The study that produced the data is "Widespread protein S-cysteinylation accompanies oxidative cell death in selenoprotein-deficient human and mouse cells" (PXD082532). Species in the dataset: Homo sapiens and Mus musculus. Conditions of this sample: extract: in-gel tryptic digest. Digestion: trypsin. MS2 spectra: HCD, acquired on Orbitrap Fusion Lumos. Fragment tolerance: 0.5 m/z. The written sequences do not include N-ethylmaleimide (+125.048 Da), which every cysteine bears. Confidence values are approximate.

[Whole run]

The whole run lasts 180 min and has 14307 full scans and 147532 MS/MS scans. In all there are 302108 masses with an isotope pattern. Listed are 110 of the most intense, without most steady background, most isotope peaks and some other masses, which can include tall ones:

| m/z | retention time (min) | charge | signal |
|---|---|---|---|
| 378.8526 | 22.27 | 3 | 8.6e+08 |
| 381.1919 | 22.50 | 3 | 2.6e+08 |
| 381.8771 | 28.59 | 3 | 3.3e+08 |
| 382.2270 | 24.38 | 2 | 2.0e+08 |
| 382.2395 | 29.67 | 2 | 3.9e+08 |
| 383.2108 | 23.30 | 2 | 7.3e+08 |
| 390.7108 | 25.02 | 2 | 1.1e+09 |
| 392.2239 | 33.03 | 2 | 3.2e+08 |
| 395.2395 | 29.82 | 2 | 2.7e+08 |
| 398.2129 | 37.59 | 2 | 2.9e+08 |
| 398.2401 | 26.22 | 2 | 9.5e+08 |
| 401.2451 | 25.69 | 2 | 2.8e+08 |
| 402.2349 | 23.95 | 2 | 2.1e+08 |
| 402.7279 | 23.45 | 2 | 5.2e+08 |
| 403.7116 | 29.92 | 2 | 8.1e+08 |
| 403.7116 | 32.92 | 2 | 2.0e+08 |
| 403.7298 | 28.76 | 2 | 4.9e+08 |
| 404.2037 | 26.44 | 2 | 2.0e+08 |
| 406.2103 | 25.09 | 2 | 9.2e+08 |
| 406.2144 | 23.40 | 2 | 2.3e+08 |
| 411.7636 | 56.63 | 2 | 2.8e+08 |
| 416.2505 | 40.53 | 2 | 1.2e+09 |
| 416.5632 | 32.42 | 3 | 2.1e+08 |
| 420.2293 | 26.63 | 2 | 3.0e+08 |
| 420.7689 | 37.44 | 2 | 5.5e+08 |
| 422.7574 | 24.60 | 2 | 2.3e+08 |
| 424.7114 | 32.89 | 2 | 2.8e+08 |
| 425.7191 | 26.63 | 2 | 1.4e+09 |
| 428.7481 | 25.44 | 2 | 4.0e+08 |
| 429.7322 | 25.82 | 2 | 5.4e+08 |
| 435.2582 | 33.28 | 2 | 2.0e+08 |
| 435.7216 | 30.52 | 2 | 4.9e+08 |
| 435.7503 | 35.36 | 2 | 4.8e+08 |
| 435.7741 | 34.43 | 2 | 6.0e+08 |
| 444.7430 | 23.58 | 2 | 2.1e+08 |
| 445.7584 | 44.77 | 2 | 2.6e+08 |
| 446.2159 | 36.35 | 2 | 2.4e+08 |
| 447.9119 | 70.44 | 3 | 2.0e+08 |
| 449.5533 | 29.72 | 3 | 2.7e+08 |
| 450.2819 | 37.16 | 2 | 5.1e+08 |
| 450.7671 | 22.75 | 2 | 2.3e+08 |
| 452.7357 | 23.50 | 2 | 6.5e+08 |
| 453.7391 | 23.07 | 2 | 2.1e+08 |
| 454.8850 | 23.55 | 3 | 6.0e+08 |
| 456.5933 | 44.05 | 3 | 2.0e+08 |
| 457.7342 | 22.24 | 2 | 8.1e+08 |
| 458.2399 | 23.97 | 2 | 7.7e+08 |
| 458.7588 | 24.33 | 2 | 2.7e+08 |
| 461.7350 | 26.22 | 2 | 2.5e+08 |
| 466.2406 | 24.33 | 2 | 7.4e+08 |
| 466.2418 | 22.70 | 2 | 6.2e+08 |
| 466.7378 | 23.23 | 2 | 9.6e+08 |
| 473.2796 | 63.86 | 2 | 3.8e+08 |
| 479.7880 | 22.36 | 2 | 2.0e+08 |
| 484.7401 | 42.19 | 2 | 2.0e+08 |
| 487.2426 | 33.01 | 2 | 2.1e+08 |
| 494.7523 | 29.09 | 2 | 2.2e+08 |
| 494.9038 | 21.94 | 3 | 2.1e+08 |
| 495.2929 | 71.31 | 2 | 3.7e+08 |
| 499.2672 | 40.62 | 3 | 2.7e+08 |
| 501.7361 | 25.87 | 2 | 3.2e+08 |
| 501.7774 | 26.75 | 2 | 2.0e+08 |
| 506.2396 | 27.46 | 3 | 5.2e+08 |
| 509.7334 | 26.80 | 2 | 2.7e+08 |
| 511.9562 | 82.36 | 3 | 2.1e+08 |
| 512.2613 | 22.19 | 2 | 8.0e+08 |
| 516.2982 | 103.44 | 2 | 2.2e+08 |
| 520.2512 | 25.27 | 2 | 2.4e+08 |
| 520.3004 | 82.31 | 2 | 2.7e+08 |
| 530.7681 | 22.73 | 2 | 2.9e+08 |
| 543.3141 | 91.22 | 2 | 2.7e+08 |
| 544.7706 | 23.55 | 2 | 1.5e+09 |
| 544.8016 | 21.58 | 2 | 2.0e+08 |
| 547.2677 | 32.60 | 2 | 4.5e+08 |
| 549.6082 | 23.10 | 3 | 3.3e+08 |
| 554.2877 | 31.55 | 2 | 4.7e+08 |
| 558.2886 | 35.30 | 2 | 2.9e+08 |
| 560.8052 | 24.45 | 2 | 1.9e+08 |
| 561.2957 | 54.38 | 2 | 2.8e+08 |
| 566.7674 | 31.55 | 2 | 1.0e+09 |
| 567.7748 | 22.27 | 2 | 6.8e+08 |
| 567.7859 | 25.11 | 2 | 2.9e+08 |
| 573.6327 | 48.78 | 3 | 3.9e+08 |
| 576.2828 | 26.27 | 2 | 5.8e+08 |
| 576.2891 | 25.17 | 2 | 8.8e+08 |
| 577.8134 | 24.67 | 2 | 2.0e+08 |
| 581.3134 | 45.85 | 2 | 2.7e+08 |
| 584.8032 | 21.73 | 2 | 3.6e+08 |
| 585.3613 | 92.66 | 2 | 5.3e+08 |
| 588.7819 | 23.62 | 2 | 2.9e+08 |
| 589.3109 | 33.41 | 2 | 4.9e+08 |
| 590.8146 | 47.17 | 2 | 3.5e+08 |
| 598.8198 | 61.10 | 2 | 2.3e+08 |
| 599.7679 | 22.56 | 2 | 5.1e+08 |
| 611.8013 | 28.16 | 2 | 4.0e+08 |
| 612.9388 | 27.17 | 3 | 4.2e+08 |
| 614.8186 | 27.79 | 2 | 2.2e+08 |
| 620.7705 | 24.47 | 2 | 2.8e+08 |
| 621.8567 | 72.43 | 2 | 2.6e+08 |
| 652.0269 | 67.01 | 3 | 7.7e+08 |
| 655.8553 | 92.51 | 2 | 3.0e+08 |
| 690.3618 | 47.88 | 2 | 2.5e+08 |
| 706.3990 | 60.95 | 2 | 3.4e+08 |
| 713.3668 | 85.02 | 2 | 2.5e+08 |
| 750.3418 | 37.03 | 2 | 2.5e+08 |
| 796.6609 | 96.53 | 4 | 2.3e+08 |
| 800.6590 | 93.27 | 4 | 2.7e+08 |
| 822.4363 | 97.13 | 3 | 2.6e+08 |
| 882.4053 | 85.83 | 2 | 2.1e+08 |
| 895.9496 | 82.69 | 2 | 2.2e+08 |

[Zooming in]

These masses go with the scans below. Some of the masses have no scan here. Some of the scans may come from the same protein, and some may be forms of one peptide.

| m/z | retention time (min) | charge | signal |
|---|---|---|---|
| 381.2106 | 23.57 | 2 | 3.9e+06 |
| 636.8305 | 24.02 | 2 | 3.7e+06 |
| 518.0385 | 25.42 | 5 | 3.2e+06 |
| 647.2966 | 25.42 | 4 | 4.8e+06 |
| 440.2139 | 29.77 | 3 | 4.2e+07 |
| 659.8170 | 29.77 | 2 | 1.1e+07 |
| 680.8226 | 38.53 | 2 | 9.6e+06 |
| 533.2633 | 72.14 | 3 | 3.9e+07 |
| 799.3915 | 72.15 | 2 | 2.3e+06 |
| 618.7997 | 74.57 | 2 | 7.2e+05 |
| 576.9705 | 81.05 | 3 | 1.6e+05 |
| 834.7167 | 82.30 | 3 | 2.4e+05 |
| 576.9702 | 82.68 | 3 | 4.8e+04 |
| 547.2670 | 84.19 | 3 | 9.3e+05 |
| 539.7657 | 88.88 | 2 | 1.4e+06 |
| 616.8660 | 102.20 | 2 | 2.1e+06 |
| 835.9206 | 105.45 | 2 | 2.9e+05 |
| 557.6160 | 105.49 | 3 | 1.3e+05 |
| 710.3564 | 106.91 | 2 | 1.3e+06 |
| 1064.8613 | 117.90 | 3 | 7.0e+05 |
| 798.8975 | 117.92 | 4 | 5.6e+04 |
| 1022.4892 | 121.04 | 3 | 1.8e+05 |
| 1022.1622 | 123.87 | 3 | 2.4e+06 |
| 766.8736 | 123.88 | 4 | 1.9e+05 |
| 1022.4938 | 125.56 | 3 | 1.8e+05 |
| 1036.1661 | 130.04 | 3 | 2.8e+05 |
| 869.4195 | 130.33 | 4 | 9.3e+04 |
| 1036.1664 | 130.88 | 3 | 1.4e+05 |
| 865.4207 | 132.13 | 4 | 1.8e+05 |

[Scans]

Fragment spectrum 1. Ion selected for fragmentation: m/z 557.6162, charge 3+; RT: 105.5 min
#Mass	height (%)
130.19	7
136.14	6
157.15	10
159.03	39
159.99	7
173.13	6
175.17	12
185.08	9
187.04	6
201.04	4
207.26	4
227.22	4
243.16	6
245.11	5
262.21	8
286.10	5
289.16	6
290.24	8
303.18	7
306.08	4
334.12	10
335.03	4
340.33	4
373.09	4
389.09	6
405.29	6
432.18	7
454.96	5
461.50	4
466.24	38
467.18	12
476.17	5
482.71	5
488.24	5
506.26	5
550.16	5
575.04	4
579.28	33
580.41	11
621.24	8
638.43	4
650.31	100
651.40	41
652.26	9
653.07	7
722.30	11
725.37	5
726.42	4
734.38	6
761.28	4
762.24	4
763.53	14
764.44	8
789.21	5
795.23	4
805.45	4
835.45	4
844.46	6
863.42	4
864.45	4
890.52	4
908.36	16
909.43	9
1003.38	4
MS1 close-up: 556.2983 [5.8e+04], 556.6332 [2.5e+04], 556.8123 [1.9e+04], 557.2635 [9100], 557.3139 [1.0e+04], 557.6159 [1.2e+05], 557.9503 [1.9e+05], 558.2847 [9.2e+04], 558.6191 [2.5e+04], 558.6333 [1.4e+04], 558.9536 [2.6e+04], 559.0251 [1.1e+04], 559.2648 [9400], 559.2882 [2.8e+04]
Interpreted peaks:
136.14: immonium Y
157.15: y1-H2O
159.03: immonium W
175.17: y1
286.10: y2-NH3
303.18: y2
334.12: b2
405.29: b3
466.24: y3
467.18: y3 M+1
488.24: b4-H2O
506.26: b4
579.28: y4
580.41: y4 M+1
650.31: y5
651.40: y5 M+1
722.30: b6
763.53: y6
764.44: y6 M+1
908.36: b7
909.43: b7 M+1
Putative peptide: WFATTDWIAIYQR
Reliability: 0.99

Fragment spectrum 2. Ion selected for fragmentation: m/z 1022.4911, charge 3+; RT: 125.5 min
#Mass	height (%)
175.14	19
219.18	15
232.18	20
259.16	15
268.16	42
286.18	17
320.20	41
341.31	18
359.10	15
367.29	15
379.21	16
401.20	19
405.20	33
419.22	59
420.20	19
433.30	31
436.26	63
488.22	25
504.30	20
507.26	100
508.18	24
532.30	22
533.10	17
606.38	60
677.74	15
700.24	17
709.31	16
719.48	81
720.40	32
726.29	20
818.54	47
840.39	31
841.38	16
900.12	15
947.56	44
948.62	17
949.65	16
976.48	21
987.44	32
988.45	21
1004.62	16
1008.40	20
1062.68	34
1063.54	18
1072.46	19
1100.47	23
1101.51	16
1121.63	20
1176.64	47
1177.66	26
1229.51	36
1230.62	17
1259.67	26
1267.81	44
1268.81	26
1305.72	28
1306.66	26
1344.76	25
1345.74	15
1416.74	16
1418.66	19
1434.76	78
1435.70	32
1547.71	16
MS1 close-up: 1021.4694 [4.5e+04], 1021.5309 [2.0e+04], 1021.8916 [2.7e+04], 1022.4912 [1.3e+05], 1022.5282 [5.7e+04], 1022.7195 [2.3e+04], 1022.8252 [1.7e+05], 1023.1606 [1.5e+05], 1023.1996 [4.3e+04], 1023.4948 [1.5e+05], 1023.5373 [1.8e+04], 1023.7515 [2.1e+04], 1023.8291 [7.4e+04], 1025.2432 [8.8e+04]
Interpreted peaks:
175.14: y1
232.18: y2
286.18: b3
379.21: y3
419.22: y4-NH3
420.20: y4-NH3 M+1
433.30: b4
436.26: y4
507.26: y5
508.18: y5 M+1
532.30: b5
606.38: y6
719.48: y7
720.40: y7 M+1
818.54: y8
840.39: b8-H2O
841.38: b8-H2O M+1
947.56: y9
948.62: y9 M+1
1062.68: y10
1063.54: y10 M+1
1176.64: y11
1177.66: y11 M+1
1267.81: y22²⁺
1305.72: y12
1306.66: y12 M+1
1416.74: y13-H2O
1434.76: y13
1435.70: y13 M+1
1547.71: y14
Putative peptide: ITAFVPNDGCLN(deam)FIEENDEVLVAGFGR
Reliability: 0.45
Alternative assignments: ITAFVPN(deam)DGCLNFIEENDEVLVAGFGR 0.40
Localization is not certain.

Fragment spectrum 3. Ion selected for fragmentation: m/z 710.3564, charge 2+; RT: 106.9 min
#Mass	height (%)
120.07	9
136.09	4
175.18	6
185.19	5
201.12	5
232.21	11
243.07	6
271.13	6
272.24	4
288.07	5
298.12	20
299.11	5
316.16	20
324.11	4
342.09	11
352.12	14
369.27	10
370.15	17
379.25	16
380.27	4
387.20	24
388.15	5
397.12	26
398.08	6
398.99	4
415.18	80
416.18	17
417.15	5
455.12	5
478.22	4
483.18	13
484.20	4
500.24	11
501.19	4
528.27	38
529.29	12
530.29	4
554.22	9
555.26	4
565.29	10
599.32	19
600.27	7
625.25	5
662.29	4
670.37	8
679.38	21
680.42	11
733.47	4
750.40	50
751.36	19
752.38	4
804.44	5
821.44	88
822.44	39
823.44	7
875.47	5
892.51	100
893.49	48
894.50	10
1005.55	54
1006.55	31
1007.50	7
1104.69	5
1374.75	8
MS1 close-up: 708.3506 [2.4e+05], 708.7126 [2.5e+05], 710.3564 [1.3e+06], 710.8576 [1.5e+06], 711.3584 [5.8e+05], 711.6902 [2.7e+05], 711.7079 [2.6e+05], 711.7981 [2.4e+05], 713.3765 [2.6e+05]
Interpreted peaks:
120.07: immonium F
175.18: y1
201.12: a1
232.21: y2
288.07: a2
298.12: b2-H2O
316.16: b2
379.25: y3
380.27: y3 M+1
387.20: a3
397.12: b3-H2O
398.08: b3-H2O M+1
415.18: b3
416.18: b3 M+1
478.22: y4
500.24: a4
528.27: b4
529.29: b4 M+1
565.29: y5
599.32: b5
600.27: b5 M+1
662.29: y6-NH3
670.37: b6
679.38: y6
680.42: y6 M+1
733.47: y7-NH3
750.40: y7
751.36: y7 M+1
804.44: y8-NH3
821.44: y8
822.44: y8 M+1
875.47: y9-NH3
892.51: y9
893.49: y9 M+1
1005.55: y10
1006.55: y10 M+1
1104.69: y11
Putative peptide: CSVLAAANSVFGR
Reliability: 0.99

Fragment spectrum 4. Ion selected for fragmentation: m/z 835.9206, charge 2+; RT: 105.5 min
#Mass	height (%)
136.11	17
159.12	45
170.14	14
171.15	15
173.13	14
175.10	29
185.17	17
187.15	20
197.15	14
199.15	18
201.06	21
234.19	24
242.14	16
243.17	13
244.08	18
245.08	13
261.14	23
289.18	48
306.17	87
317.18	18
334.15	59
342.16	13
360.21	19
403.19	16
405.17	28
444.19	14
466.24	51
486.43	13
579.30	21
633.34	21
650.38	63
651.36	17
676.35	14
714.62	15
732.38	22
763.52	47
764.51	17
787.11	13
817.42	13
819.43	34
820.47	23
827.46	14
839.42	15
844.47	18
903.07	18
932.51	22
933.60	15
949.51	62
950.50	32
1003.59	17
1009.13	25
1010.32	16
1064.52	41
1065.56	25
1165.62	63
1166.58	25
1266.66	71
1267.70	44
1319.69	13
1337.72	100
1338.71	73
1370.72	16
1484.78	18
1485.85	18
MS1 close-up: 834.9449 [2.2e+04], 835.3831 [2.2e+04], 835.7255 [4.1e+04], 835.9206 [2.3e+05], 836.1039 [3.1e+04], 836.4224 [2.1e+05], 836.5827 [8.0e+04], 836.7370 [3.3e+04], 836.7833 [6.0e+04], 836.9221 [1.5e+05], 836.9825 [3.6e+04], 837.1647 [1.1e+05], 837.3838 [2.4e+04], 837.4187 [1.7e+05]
The same neutral mass as scan 1, in a different charge state and at about the same time. Shared peaks include scan 1's b2, b3, y1, y3, y4, y5 and y6.
Interpreted peaks:
136.11: immonium Y
175.10: y1
306.17: a2
334.15: b2
405.17: b3
466.24: y3
579.30: y4
633.34: y5-NH3
650.38: y5
651.36: y5 M+1
763.52: y6
764.51: y6 M+1
932.51: y7-NH3
933.60: y7-NH3 M+1
949.51: y7
950.50: y7 M+1
1064.52: y8
1065.56: y8 M+1
1165.62: y9
1166.58: y9 M+1
1266.66: y10
1267.70: y10 M+1
1319.69: y11-H2O
1337.72: y11
1338.71: y11 M+1
1484.78: y12
1485.85: y12 M+1
Putative peptide: WFATTDWIAIYQR
Reliability: 0.99

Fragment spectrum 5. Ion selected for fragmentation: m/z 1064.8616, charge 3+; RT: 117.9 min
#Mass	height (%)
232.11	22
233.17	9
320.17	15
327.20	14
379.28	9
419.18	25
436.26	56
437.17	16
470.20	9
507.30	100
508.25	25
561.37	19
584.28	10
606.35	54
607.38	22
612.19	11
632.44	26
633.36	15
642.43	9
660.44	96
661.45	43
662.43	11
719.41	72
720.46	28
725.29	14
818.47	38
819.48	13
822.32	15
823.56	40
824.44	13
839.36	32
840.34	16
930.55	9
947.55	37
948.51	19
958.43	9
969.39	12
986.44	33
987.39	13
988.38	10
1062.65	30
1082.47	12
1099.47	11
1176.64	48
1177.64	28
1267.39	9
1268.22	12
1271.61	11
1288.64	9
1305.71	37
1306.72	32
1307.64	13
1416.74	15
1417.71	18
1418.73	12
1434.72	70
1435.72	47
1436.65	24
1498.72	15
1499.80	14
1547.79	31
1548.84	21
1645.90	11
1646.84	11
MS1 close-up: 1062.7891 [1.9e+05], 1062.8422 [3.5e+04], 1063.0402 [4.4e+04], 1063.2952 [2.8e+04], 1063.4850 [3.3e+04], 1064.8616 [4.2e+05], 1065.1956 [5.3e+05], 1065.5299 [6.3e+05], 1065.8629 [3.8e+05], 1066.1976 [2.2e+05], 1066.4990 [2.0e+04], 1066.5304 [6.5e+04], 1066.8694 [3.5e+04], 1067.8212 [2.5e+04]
Interpreted peaks:
232.11: y2
379.28: y3
419.18: y4-NH3
436.26: y4
437.17: y4 M+1
507.30: y5
508.25: y5 M+1
561.37: b5
606.35: y6
607.38: y6 M+1
632.44: a6
642.43: b6-H2O
660.44: b6
661.45: b6 M+1
719.41: y7
720.46: y7 M+1
818.47: y8
819.48: y8 M+1
823.56: b14²⁺
930.55: y9-NH3
947.55: y9
948.51: y9 M+1
986.44: b9
987.39: b9 M+1
1062.65: y10
1176.64: y11
1177.64: y11 M+1
1267.39: y22²⁺
1271.61: b11
1288.64: y12-NH3
1305.71: y12
1306.72: y12 M+1
1416.74: y13-H2O or y25-H2O²⁺
1417.71: y13-NH3
1418.73: y13-NH3 M+1
1434.72: y13
1435.72: y13 M+1
1498.72: b13
1499.80: b13 M+1
1547.79: y14
1548.84: y14 M+1
1645.90: b14
1646.84: b14 M+1
Putative peptide: KITAFVPNDGCLNFIEENDEVLVAGFGR
Reliability: 0.99

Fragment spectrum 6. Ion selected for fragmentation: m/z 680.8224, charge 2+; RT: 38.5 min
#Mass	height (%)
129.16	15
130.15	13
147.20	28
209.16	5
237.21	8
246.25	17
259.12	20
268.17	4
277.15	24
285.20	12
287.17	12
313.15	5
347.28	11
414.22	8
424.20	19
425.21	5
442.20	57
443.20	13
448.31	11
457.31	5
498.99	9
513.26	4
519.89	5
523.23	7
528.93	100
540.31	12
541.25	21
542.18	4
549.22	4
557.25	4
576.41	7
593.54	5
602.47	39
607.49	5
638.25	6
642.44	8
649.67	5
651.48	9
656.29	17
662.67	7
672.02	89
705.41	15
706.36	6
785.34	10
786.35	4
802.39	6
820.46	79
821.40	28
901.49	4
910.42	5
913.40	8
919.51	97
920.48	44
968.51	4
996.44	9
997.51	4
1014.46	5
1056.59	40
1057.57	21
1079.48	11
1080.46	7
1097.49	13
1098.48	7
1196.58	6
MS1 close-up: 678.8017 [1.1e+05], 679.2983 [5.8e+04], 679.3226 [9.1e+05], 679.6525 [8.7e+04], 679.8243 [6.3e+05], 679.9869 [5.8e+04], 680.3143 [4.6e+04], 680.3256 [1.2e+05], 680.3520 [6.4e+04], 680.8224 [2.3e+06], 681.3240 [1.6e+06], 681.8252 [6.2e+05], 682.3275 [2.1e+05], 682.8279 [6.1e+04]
Interpreted peaks:
129.16: y1-H2O
147.20: y1
246.25: y2
277.15: a2
287.17: b2-H2O
347.28: y3
414.22: a3
424.20: b3-H2O
442.20: b3
443.20: b3 M+1
448.31: y4
513.26: a4
523.23: b4-H2O
528.93: y9²⁺
541.25: b4
542.18: b4 M+1
576.41: y5
602.47: y10²⁺
638.25: b5-H2O
656.29: b5
672.02: parent-H2O²⁺
705.41: y6
706.36: y6 M+1
785.34: b6
786.35: b6 M+1
802.39: y7-H2O
820.46: y7
821.40: y7 M+1
901.49: y8-H2O
913.40: b7
919.51: y8
920.48: y8 M+1
996.44: b8-H2O
1014.46: b8
1056.59: y9
1057.57: y9 M+1
1097.49: b9-H2O
1196.58: b10-H2O
Putative peptide: (ac)-DFHVDEQTTVK
Reliability: 0.60

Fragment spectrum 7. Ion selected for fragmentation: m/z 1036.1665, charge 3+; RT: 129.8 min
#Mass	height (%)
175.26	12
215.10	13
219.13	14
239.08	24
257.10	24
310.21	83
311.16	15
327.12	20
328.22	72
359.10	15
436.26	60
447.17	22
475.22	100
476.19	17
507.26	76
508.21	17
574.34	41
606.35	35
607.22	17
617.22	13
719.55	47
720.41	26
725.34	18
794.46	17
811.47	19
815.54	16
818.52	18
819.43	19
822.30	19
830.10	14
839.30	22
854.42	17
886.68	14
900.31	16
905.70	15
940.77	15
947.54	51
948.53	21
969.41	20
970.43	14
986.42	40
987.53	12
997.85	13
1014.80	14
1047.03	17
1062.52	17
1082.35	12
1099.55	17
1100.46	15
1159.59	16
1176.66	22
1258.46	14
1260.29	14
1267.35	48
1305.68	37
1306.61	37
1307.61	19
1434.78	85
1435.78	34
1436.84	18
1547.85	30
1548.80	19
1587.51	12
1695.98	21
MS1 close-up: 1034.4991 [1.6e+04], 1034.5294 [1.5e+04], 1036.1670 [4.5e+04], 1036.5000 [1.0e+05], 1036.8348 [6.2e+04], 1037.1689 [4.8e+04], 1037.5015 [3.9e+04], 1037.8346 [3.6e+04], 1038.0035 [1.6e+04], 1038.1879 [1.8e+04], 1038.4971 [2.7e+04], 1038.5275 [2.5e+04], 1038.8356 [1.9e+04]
Compared with scan 5, this peptide measures about 86.09 Da lighter. Shared peaks include that scan's y8, y9, y10, y11, y12, y13, y14 and y22²⁺. Moved by the same mass: scan 5's b5 to 475.22 (b4 here), b6 to 574.34 (b5 here).
Interpreted peaks:
175.26: y1
215.10: y2-NH3
239.08: b2-H2O
257.10: b2
310.21: b3-H2O
328.22: b3
436.26: y4
475.22: b4
476.19: b4 M+1
507.26: y5
508.21: y5 M+1
574.34: b5
606.35: y6
607.22: y6 M+1
719.55: y7
720.41: y7 M+1
818.52: y8
947.54: y9
948.53: y9 M+1
1062.52: y10
1159.59: y11-NH3
1176.66: y11
1267.35: y22²⁺
1305.68: y12
1306.61: y12 M+1
1434.78: y13
1435.78: y13 M+1
1547.85: y14
1548.80: y14 M+1
Putative peptide: (ac)-ITAFVPNDGCLNFIEENDEVLVAGFGR
Reliability: 0.90

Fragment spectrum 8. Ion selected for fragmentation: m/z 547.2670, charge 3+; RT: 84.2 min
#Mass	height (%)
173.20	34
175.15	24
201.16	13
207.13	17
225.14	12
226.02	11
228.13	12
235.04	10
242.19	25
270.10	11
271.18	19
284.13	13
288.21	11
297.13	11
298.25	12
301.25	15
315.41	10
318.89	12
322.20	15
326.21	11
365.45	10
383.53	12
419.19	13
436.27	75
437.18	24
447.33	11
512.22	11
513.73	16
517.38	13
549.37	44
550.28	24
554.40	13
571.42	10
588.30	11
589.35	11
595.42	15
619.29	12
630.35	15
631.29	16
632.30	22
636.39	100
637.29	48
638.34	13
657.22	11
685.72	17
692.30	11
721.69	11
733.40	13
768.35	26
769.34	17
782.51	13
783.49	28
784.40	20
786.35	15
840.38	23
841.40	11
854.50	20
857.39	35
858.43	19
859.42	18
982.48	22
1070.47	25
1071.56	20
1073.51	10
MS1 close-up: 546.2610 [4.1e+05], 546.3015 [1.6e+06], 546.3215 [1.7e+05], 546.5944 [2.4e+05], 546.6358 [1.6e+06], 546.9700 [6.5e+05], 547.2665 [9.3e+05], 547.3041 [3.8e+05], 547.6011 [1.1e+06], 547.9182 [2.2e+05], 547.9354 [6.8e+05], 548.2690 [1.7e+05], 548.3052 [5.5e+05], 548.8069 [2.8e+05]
Interpreted peaks:
175.15: y1
242.19: a2
270.10: b2
318.89: y5²⁺
322.20: y2
436.27: y3
437.18: y3 M+1
549.37: y4
636.39: y5
637.29: y5 M+1
733.40: b12²⁺ or y12-H2O²⁺
768.35: b6-H2O
783.49: y6
786.35: b6
854.50: y7
857.39: b7
858.43: b7 M+1
1070.47: y9
1071.56: y9 M+1
1073.51: b9-H2O
Putative peptide: (ac)-NLYHSEAFSINFR
Reliability: 0.85

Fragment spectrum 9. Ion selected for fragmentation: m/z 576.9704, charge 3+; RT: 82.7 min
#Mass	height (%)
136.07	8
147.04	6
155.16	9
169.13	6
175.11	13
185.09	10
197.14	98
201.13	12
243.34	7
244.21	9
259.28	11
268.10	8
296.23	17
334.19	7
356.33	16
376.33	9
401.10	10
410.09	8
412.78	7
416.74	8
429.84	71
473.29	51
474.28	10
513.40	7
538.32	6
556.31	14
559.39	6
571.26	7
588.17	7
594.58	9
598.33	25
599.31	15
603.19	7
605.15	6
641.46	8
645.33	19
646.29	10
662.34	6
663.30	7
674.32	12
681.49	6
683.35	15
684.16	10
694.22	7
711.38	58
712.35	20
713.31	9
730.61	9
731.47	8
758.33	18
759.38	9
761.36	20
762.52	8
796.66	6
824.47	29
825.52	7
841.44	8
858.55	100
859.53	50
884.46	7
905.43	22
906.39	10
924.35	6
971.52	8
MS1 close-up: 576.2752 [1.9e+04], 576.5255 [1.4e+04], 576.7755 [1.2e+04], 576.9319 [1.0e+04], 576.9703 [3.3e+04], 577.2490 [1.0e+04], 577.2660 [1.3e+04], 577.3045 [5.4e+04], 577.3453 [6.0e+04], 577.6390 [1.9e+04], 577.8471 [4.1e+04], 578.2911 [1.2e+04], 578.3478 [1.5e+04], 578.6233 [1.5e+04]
Interpreted peaks:
147.04: y1
201.13: y2-NH3
356.33: b6²⁺
376.33: y4
412.78: b7²⁺
473.29: y5
474.28: y5 M+1
588.17: y6
598.33: b5
645.33: y7
646.29: y7 M+1
683.35: a6
711.38: b6
712.35: b6 M+1
758.33: y8
759.38: y8 M+1
824.47: b7
825.52: b7 M+1
905.43: y9
906.39: y9 M+1
971.52: b8
Putative peptide: (ac)-RGDINLLM(ox)LGDPGTAK
Reliability: 0.45

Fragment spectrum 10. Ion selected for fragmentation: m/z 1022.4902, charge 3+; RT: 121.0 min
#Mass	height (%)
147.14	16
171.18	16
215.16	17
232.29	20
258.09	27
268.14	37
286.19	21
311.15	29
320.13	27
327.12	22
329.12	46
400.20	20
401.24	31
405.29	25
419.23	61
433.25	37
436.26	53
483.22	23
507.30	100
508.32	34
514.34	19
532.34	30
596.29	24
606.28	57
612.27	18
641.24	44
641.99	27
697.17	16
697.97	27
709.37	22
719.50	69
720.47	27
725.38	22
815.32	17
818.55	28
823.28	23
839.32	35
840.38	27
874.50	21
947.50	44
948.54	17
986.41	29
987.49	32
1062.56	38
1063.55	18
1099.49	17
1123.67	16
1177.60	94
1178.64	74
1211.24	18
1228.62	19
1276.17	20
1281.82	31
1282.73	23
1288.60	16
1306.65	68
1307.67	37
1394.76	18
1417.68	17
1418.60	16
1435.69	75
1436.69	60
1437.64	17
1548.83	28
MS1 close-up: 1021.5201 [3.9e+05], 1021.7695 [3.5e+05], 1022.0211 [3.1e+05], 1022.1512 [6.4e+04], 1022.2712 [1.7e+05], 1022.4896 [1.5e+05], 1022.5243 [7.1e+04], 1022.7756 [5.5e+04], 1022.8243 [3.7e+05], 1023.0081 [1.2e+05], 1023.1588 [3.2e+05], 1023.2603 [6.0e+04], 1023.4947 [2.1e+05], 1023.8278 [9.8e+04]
Against scan 7, the neutral mass is about 41.03 Da lighter. The peaks in common include that scan's y4, y5, y6, y7, y8, y9 and y10.
Interpreted peaks:
215.16: b2
232.29: y2
268.14: b3-H2O
286.19: b3
405.29: a4
419.23: y4-NH3
433.25: b4
436.26: y4
507.30: y5
508.32: y5 M+1
514.34: b5-H2O
532.34: b5
606.28: y6
709.37: y13-H2O²⁺
719.50: y7
720.47: y7 M+1
725.38: b7-H2O
818.55: y8
947.50: y9
948.54: y9 M+1
1062.56: y10
1063.55: y10 M+1
1177.60: y11
1178.64: y11 M+1
1228.62: a11
1288.60: y12-H2O
1306.65: y12
1307.67: y12 M+1
1435.69: y13
1436.69: y13 M+1
1548.83: y14
Putative peptide: ITAFVPNDGCLNFIEEN(deam)DEVLVAGFGR
Reliability: 0.95

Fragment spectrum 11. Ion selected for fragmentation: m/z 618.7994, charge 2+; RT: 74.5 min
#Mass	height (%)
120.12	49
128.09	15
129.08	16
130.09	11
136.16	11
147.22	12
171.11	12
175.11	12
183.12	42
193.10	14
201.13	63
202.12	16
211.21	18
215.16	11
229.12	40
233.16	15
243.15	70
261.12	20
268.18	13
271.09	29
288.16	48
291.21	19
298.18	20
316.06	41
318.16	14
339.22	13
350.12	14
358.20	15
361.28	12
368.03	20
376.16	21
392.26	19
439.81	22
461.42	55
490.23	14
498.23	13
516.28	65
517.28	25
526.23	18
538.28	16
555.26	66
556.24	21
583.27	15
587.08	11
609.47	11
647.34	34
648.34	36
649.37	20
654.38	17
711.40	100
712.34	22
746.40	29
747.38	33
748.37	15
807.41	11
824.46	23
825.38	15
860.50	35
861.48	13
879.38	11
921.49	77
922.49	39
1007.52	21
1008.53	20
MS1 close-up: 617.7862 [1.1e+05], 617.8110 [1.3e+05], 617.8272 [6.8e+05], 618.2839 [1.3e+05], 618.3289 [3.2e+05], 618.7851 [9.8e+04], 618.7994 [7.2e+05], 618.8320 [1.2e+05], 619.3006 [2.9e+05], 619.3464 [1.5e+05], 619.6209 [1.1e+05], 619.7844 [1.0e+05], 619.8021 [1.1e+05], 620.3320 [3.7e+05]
Interpreted peaks:
129.08: y1-H2O
136.16: immonium Y
147.22: y1
201.13: a1
288.16: a2
291.21: y3
316.06: b2
392.26: y4
461.42: y9²⁺
498.23: a4
526.23: b4
538.28: y5-NH3
555.26: y5
556.24: y5 M+1
583.27: b5
654.38: y6
711.40: y7
712.34: y7 M+1
807.41: y8-NH3
824.46: y8
825.38: y8 M+1
921.49: y9
922.49: y9 M+1
1008.53: y10
Putative peptide: CSPIGVYTSGK
Reliability: 0.99

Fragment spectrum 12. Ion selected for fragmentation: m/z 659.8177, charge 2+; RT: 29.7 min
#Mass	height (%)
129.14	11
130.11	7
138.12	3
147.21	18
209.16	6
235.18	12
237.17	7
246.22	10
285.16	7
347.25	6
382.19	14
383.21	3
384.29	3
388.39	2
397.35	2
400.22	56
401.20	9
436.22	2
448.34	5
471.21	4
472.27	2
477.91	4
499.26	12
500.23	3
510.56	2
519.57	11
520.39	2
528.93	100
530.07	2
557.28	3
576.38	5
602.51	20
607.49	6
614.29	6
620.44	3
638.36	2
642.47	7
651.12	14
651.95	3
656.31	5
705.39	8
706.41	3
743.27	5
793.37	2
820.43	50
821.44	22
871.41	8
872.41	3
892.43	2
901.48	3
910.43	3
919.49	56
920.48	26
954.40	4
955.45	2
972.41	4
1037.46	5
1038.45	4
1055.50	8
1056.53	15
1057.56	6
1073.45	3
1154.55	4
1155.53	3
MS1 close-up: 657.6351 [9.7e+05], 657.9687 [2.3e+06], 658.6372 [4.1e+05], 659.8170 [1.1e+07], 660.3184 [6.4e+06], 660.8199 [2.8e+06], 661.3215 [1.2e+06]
Interpreted peaks:
129.14: y1-H2O
147.21: y1
235.18: a2
246.22: y2
347.25: y3
382.19: b3-H2O
400.22: b3
401.20: b3 M+1
448.34: y4
471.21: a4
499.26: b4
500.23: b4 M+1
528.93: y9²⁺
576.38: y5
602.51: y10²⁺
614.29: b5
651.12: parent-H2O²⁺
705.39: y6
706.41: y6 M+1
743.27: b6
820.43: y7
821.44: y7 M+1
871.41: b7
872.41: b7 M+1
901.48: y8-H2O
919.49: y8
920.48: y8 M+1
954.40: b8-H2O
972.41: b8
1055.50: b9-H2O
1056.53: y9
1057.56: y9 M+1
1073.45: b9
1154.55: b10-H2O
Putative peptide: DFHVDEQTTVK
Reliability: 0.99

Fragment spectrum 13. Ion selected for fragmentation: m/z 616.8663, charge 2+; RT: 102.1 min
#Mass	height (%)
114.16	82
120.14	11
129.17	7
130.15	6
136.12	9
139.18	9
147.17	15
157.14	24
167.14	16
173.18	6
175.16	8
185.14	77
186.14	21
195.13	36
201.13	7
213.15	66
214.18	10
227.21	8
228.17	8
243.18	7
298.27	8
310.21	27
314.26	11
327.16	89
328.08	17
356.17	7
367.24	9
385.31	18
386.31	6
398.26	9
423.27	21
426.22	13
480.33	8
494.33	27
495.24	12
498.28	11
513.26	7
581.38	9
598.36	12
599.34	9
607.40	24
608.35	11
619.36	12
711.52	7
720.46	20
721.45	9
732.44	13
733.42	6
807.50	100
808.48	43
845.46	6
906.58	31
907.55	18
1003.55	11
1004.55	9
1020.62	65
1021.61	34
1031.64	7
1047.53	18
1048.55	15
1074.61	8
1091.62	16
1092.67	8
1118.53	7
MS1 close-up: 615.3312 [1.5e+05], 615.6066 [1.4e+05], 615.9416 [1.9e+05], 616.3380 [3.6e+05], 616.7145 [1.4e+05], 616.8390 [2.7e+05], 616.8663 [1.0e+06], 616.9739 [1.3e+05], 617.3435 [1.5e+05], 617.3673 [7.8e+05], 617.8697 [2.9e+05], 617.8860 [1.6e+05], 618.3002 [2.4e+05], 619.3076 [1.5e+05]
Interpreted peaks:
114.16: a1
129.17: y1-H2O
136.12: immonium Y
147.17: y1
185.14: a2
195.13: b2-H2O
213.15: b2
310.21: y2
327.16: b3
398.26: a4
423.27: y3
426.22: b4
494.33: y4
513.26: b5
598.36: a6
607.40: y5
711.52: a7
720.46: y6
807.50: y7
808.48: y7 M+1
906.58: y8
907.55: y8 M+1
1003.55: y9-NH3
1004.55: y9-NH3 M+1
1020.62: y9
1021.61: y9 M+1
1074.61: y10-NH3
1091.62: y10
1092.67: y10 M+1
Putative peptide: (ac)-VANVSLLALYK
Reliability: 0.85

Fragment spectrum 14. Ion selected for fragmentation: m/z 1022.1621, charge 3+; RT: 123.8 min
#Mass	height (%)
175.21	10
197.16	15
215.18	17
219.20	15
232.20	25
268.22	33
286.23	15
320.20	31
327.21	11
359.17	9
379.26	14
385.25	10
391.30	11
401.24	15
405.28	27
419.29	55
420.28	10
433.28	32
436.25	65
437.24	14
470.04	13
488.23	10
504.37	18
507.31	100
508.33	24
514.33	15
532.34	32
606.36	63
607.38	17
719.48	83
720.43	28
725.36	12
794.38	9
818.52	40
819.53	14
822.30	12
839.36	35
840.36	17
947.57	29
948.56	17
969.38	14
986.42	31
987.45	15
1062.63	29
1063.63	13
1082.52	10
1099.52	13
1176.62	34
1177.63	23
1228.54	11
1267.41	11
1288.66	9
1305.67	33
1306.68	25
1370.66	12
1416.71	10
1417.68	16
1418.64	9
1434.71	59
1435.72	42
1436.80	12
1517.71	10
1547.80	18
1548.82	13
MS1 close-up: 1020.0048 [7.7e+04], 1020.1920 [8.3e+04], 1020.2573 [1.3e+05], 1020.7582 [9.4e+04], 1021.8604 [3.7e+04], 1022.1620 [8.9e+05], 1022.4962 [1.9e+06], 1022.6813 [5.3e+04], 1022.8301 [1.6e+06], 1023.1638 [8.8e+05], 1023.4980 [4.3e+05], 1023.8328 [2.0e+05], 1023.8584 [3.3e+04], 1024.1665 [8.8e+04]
Compared with scan 10, this peptide measures about 0.98 Da lighter. Shared peaks include scan 10's y2, y4, y5, y6, y7, y8, y9 and y10.
Interpreted peaks:
175.21: y1
197.16: b2-H2O
215.18: b2
232.20: y2
268.22: b3-H2O
286.23: b3
379.26: y3
405.28: a4
433.28: b4
436.25: y4
437.24: y4 M+1
504.37: a5
507.31: y5
508.33: y5 M+1
514.33: b5-H2O
532.34: b5
606.36: y6
607.38: y6 M+1
719.48: y7
720.43: y7 M+1
725.36: b7-H2O
818.52: y8
819.53: y8 M+1
947.57: y9
948.56: y9 M+1
1062.63: y10
1063.63: y10 M+1
1176.62: y11
1177.63: y11 M+1
1267.41: y22²⁺
1288.66: y12-NH3
1305.67: y12
1306.68: y12 M+1
1370.66: b12
1416.71: y13-H2O or y25-H2O²⁺
1434.71: y13
1435.72: y13 M+1
1517.71: b13
1547.80: y14
1548.82: y14 M+1
Putative peptide: ITAFVPNDGCLNFIEENDEVLVAGFGR
Reliability: 0.99

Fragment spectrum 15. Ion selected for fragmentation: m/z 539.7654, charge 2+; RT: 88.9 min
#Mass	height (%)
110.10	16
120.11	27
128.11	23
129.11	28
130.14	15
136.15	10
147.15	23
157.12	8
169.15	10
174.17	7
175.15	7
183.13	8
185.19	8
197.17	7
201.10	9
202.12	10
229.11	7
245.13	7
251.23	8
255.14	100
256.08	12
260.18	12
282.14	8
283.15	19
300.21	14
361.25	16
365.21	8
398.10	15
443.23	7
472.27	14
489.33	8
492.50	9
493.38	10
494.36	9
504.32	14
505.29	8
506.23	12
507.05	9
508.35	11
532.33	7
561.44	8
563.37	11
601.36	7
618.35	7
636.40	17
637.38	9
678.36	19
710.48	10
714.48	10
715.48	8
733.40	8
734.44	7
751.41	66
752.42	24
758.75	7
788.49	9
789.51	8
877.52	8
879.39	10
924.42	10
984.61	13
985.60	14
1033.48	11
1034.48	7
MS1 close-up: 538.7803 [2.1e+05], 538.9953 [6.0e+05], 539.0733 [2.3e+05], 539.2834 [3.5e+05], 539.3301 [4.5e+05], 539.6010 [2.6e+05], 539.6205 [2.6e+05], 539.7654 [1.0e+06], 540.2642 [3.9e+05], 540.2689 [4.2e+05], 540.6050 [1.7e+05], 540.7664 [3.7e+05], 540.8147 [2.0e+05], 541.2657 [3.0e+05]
Interpreted peaks:
120.11: immonium F
129.11: y1-H2O
147.15: y1
201.10: a1
245.13: y4²⁺
260.18: y2
300.21: a2
361.25: y3
443.23: b3
472.27: y4-NH3
489.33: y4
618.35: y5-H2O
636.40: y5
637.38: y5 M+1
733.40: y6-H2O
751.41: y6
752.42: y6 M+1
Putative peptide: CVDFQTLK
Reliability: 0.99

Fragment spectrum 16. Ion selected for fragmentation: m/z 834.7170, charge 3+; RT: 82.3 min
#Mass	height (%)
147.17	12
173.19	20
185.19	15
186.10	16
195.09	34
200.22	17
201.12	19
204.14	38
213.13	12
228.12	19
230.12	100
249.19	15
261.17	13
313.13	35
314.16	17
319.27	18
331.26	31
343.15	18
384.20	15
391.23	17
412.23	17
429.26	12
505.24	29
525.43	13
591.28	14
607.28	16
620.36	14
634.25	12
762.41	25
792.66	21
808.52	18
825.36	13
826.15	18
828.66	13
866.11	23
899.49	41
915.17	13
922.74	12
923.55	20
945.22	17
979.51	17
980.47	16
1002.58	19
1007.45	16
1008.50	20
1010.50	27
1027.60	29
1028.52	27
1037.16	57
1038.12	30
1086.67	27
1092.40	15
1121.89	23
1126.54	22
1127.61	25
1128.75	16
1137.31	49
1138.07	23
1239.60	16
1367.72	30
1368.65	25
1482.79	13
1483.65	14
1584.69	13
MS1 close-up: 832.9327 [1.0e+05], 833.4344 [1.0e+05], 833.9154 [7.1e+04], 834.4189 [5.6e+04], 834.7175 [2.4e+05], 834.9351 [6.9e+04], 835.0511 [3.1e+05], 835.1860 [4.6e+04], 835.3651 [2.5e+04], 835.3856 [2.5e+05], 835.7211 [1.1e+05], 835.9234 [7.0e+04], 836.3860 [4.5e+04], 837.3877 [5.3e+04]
Interpreted peaks:
147.17: y1
186.10: y2-H2O
204.14: y2
213.13: b2-NH3
230.12: b2
313.13: b3-H2O
319.27: y3
331.26: b3
412.23: b4-H2O
505.24: y4
620.36: y10²⁺
634.25: y5
762.41: y6
792.66: y14²⁺
866.11: y15²⁺
899.49: y7
1002.58: b8-H2O
1010.50: y8-NH3
1027.60: y8
1037.16: y17²⁺
1086.67: y18²⁺
1092.40: b18²⁺
1126.54: y9
1137.31: y19²⁺
1239.60: y10
1367.72: y12
1368.65: y12 M+1
1482.79: y13
1483.65: y13 M+1
Putative peptide: TQTVCNFTDGALVQHQEWDGK
Reliability: 0.99

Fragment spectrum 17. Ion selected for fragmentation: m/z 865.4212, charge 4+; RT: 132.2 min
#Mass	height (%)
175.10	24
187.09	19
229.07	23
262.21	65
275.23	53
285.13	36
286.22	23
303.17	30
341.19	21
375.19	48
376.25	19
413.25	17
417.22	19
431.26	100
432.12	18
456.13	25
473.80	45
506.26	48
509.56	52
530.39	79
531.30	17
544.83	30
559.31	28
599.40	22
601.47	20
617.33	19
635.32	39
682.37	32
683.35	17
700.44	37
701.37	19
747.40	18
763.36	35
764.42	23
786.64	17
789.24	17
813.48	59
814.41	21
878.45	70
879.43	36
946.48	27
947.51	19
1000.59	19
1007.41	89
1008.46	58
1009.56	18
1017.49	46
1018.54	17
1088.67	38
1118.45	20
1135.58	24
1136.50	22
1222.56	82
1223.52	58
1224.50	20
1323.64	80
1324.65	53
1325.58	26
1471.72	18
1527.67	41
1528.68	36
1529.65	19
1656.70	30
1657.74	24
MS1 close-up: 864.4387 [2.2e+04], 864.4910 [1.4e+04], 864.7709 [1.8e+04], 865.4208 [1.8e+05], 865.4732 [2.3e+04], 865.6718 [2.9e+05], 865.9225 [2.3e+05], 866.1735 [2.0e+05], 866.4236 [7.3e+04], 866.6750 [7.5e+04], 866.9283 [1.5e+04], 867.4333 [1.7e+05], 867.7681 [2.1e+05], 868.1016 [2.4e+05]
Interpreted peaks:
175.10: y1
262.21: y2
275.23: a2
285.13: b2-H2O
303.17: b2
375.19: y3
413.25: b3-H2O
431.26: b3
432.12: b3 M+1
506.26: y4
530.39: b4
531.30: b4 M+1
599.40: b5-H2O
601.47: b11²⁺
617.33: b5
635.32: y5
763.36: y6
813.48: b7-H2O
878.45: y7
879.43: y7 M+1
946.48: b8
947.51: b8 M+1
1000.59: b9-NH3
1007.41: y8
1008.46: y8 M+1
1017.49: b9
1018.54: b9 M+1
1088.67: b10
1118.45: y9-NH3
1135.58: y9
1136.50: y9 M+1
1222.56: y10
1223.52: y10 M+1
1323.64: y11
1324.65: y11 M+1
1527.67: y13
1528.68: y13 M+1
1656.70: y14
1657.74: y14 M+1
Putative peptide: (ac)-LFQVSTLDAALSGTLSGVEGFTSQEDQEMLSR
Reliability: 0.70

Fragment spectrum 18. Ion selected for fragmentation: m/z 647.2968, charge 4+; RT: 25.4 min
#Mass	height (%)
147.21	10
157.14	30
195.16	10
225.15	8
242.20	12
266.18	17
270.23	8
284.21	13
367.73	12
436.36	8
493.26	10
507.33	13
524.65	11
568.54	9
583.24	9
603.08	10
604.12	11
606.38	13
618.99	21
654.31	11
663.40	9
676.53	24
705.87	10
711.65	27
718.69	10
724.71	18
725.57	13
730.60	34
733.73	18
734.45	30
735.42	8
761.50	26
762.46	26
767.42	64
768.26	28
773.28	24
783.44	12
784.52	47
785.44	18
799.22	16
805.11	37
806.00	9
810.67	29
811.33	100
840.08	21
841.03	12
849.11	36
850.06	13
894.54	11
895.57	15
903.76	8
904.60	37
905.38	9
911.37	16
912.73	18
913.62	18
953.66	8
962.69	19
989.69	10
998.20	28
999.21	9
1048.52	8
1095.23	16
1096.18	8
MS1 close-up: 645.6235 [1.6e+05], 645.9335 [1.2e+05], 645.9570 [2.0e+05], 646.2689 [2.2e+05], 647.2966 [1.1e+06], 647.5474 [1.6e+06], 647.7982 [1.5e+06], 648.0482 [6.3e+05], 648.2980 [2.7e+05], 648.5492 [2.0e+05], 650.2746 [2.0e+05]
Interpreted peaks:
147.21: y1
157.14: b2
242.20: a3
266.18: y2-H2O
270.23: b3
284.21: y2
583.24: y4
654.31: y5
663.40: b7
676.53: y11²⁺
711.65: y18³⁺
730.60: y19³⁺
733.73: y12²⁺
773.28: y20³⁺
783.44: y6
784.52: y13²⁺
849.11: y14²⁺
911.37: y7
953.66: y16-H2O²⁺
962.69: y16²⁺
998.20: y17²⁺
1048.52: y8
1095.23: y19²⁺
Putative peptide: GVLQGHAVQETDDTSHQEAACHK
Reliability: 0.99

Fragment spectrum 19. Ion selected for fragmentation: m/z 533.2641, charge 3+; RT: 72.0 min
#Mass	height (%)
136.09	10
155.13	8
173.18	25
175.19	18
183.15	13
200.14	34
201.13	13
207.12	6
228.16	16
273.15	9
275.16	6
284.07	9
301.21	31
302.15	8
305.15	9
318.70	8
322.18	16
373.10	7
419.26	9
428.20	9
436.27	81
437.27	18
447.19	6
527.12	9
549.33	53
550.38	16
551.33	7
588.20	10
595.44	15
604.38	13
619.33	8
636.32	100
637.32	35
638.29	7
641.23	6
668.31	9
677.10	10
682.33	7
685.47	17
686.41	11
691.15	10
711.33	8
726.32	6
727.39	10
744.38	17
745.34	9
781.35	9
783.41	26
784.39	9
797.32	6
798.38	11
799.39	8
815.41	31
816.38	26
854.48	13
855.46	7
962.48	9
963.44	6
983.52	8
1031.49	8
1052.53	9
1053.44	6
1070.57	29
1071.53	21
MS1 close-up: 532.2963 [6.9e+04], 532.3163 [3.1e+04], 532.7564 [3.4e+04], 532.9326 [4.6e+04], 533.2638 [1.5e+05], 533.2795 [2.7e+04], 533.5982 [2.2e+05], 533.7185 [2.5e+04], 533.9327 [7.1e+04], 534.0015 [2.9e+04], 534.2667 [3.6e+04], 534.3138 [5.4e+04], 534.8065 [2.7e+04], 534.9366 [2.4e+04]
Compared with scan 8, this peptide measures about 42.01 Da lighter. Shared peaks include that scan's y2, y3, y4, y5, y5²⁺, y6, y7 and y9. Shifted by that mass: scan 8's b2 to 228.16, b6 to 744.38, b7 to 815.41.
Interpreted peaks:
136.09: immonium Y
175.19: y1
200.14: a2
228.16: b2
275.16: y4²⁺
305.15: y2-NH3
318.70: y5²⁺
322.18: y2
428.20: y7²⁺
436.27: y3
437.27: y3 M+1
549.33: y4
550.38: y4 M+1
595.44: y10-H2O²⁺
604.38: y10²⁺
619.33: y5-NH3
636.32: y5
637.32: y5 M+1
726.32: b6-H2O
744.38: b6
745.34: b6 M+1
783.41: y6
784.39: y6 M+1
797.32: b7-H2O
798.38: b7-NH3
815.41: b7
854.48: y7
855.46: y7 M+1
962.48: b8
963.44: b8 M+1
983.52: y8
1031.49: b9-H2O
1052.53: y9-H2O
1053.44: y9-H2O M+1
1070.57: y9
1071.53: y9 M+1
Putative peptide: NLYHSEAFSINFR
Reliability: 0.99

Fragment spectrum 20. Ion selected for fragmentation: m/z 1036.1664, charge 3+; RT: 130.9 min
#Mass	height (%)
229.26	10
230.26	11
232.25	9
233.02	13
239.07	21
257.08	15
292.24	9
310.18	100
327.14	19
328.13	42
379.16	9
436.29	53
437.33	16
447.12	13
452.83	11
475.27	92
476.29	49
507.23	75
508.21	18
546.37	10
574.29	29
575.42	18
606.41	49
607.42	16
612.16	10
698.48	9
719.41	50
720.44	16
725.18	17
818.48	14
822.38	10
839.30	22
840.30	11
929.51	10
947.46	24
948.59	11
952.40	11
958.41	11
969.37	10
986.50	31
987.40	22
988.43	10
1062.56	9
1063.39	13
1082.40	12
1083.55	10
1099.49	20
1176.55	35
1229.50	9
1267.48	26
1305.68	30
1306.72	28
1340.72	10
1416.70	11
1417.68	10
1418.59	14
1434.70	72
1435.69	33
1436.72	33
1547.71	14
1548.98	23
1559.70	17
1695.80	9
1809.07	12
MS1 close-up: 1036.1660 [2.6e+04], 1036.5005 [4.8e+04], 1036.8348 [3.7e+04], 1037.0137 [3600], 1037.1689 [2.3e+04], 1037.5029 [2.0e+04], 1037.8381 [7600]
Same precursor as scan 7. Shared peaks include scan 7's y8, y9, y10, y11, y12, y13, y14 and y22²⁺.
Interpreted peaks:
232.25: y2
239.07: b2-H2O
257.08: b2
310.18: b3-H2O
328.13: b3
379.16: y3
436.29: y4
437.33: y4 M+1
475.27: b4
507.23: y5
508.21: y5 M+1
546.37: a5
574.29: b5
606.41: y6
607.42: y6 M+1
719.41: y7
720.44: y7 M+1
818.48: y8
929.51: y9-H2O or a9
947.46: y9
948.59: y9 M+1
1062.56: y10
1176.55: y11
1267.48: y22²⁺
1305.68: y12
1306.72: y12 M+1
1416.70: y13-H2O or y25-H2O²⁺
1434.70: y13
1435.69: y13 M+1
1547.71: y14
1559.70: b13
Putative peptide: (ac)-ITAFVPNDGCLNFIEENDEVLVAGFGR
Reliability: 0.85

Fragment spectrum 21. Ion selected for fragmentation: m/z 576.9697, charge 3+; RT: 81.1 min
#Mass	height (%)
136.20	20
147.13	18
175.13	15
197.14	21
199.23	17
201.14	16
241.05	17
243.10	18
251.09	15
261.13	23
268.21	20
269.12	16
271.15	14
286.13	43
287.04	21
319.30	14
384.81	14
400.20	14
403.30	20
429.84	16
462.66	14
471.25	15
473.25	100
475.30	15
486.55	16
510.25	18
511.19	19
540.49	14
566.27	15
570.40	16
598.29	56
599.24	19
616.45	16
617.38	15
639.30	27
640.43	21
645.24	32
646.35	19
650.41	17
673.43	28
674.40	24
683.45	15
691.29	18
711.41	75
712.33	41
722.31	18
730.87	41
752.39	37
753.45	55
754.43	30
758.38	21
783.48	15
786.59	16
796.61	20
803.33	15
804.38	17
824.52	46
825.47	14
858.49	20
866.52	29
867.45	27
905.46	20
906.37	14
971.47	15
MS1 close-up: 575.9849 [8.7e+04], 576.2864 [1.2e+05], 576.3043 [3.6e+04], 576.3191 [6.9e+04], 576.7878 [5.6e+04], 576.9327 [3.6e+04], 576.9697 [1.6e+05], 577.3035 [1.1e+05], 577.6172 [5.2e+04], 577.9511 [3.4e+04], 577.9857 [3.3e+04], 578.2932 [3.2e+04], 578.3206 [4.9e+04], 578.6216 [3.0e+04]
Interpreted peaks:
147.13: y1
199.23: b1
201.14: y2-NH3
319.30: y3
473.25: y5
510.25: y10²⁺
566.27: y11²⁺
598.29: b5
599.24: b5 M+1
645.24: y7
711.41: b6
712.33: b6 M+1
758.38: y8
824.52: b7
825.47: b7 M+1
905.46: y9
906.37: y9 M+1
971.47: b8
Putative peptide: (ac)-RGDINLLM(ox)LGDPGTAK
Reliability: 0.80

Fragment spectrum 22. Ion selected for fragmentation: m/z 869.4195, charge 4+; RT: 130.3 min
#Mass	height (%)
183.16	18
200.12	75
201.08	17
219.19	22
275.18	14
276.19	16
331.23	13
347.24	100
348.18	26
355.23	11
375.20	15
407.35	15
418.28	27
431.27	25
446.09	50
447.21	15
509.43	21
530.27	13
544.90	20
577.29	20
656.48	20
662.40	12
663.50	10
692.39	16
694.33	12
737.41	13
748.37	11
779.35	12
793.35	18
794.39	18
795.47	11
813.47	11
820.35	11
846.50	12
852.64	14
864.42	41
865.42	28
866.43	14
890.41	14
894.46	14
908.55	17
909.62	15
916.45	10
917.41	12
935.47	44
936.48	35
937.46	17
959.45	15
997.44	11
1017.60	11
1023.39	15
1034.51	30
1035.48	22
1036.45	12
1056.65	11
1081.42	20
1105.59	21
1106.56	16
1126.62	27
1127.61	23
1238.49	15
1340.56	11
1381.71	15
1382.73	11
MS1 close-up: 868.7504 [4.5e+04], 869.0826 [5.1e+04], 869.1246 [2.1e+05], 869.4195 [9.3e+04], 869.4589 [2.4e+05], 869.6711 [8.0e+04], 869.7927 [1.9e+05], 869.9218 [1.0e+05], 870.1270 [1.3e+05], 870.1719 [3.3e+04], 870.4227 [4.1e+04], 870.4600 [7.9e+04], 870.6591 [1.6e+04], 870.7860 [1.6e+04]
Interpreted peaks:
275.18: a2
375.20: y3
431.27: b3
530.27: b4
779.35: y6
813.47: b7-H2O
852.64: b17²⁺
894.46: y7
1017.60: b9
1023.39: y8
1238.49: y10
Putative peptide: (ac)-LFQVSTLDAALSGTLSGVEGFTSQEDQEM(ox)LSR
Reliability: 0.35

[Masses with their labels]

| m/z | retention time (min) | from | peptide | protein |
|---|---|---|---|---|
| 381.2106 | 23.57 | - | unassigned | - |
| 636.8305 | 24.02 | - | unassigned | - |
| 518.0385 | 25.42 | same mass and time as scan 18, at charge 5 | GVLQGHAVQETDDTSHQEAACHK | SERPINA1 of Bos taurus, a contaminant |
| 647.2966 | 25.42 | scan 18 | GVLQGHAVQETDDTSHQEAACHK | SERPINA1 of Bos taurus, a contaminant |
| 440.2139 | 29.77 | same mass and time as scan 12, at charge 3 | DFHVDEQTTVK | SERPINA1 of Bos taurus, a contaminant |
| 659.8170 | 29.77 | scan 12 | DFHVDEQTTVK | SERPINA1 of Bos taurus, a contaminant |
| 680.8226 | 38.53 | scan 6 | (ac)-DFHVDEQTTVK (uncertain) | SERPINA1 of Bos taurus, a contaminant, if the peptide is right |
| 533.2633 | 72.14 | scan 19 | NLYHSEAFSINFR | SERPINA1 of Bos taurus, a contaminant |
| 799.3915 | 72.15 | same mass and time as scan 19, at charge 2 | NLYHSEAFSINFR | SERPINA1 of Bos taurus, a contaminant |
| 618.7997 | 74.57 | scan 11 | CSPIGVYTSGK | MCM5 |
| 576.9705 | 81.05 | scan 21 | (ac)-RGDINLLM(ox)LGDPGTAK (uncertain) | MCM5, if the peptide is right |
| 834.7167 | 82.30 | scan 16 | TQTVCNFTDGALVQHQEWDGK | FABP5 (or a close relative) |
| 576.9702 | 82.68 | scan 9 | (ac)-RGDINLLM(ox)LGDPGTAK (only a guess) | MCM5, if the peptide is right |
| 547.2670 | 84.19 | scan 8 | (ac)-NLYHSEAFSINFR | SERPINA1 of Bos taurus, a contaminant |
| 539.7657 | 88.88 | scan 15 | CVDFQTLK | MCM5 |
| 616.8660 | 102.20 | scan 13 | (ac)-VANVSLLALYK | RPS23 |
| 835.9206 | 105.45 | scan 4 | WFATTDWIAIYQR | PRKACA (or a close relative) |
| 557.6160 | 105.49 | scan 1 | WFATTDWIAIYQR | PRKACA (or a close relative) |
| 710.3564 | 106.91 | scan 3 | CSVLAAANSVFGR | MCM5 |
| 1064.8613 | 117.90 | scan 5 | KITAFVPNDGCLNFIEENDEVLVAGFGR | RPS23 |
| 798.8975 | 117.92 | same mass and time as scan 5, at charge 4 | KITAFVPNDGCLNFIEENDEVLVAGFGR | RPS23 |
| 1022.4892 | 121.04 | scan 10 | ITAFVPNDGCLNFIEEN(deam)DEVLVAGFGR | RPS23 |
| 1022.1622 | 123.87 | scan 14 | ITAFVPNDGCLNFIEENDEVLVAGFGR | RPS23 |
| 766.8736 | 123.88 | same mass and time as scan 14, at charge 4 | ITAFVPNDGCLNFIEENDEVLVAGFGR | RPS23 |
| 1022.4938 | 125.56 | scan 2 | ITAFVPNDGCLN(deam)FIEENDEVLVAGFGR (site uncertain) | RPS23 |
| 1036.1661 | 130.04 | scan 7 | (ac)-ITAFVPNDGCLNFIEENDEVLVAGFGR | RPS23 |
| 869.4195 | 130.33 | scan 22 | (ac)-LFQVSTLDAALSGTLSGVEGFTSQEDQEM(ox)LSR (only a guess) | MCM5, if the peptide is right |
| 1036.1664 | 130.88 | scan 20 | (ac)-ITAFVPNDGCLNFIEENDEVLVAGFGR | RPS23 |
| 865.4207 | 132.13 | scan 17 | (ac)-LFQVSTLDAALSGTLSGVEGFTSQEDQEMLSR (uncertain) | MCM5, if the peptide is right |

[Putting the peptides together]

- Scans 2, 5, 7, 10, 13, 14 and 20: 3 peptides of Small ribosomal subunit protein uS12 (RPS23, P62266, Homo sapiens). These scans cover residues 80-107 and 125-135 of its 143 residues.
- Scans 3, 11 and 15: 3 peptides of DNA replication licensing factor MCM5 (MCM5, P33992, Homo sapiens). These scans cover residues 221-228, 397-407 and 482-494 of its 734 residues. Scans 9, 17, 21 and 22 may belong here too.
- Scans 8, 12, 18 and 19: 3 peptides of Alpha-1-antiproteinase (SERPINA1, P34955, Bos taurus), a common contaminant. These scans cover residues 25-47, 158-170 and 229-239 of its 416 residues. Scan 6 may belong here too.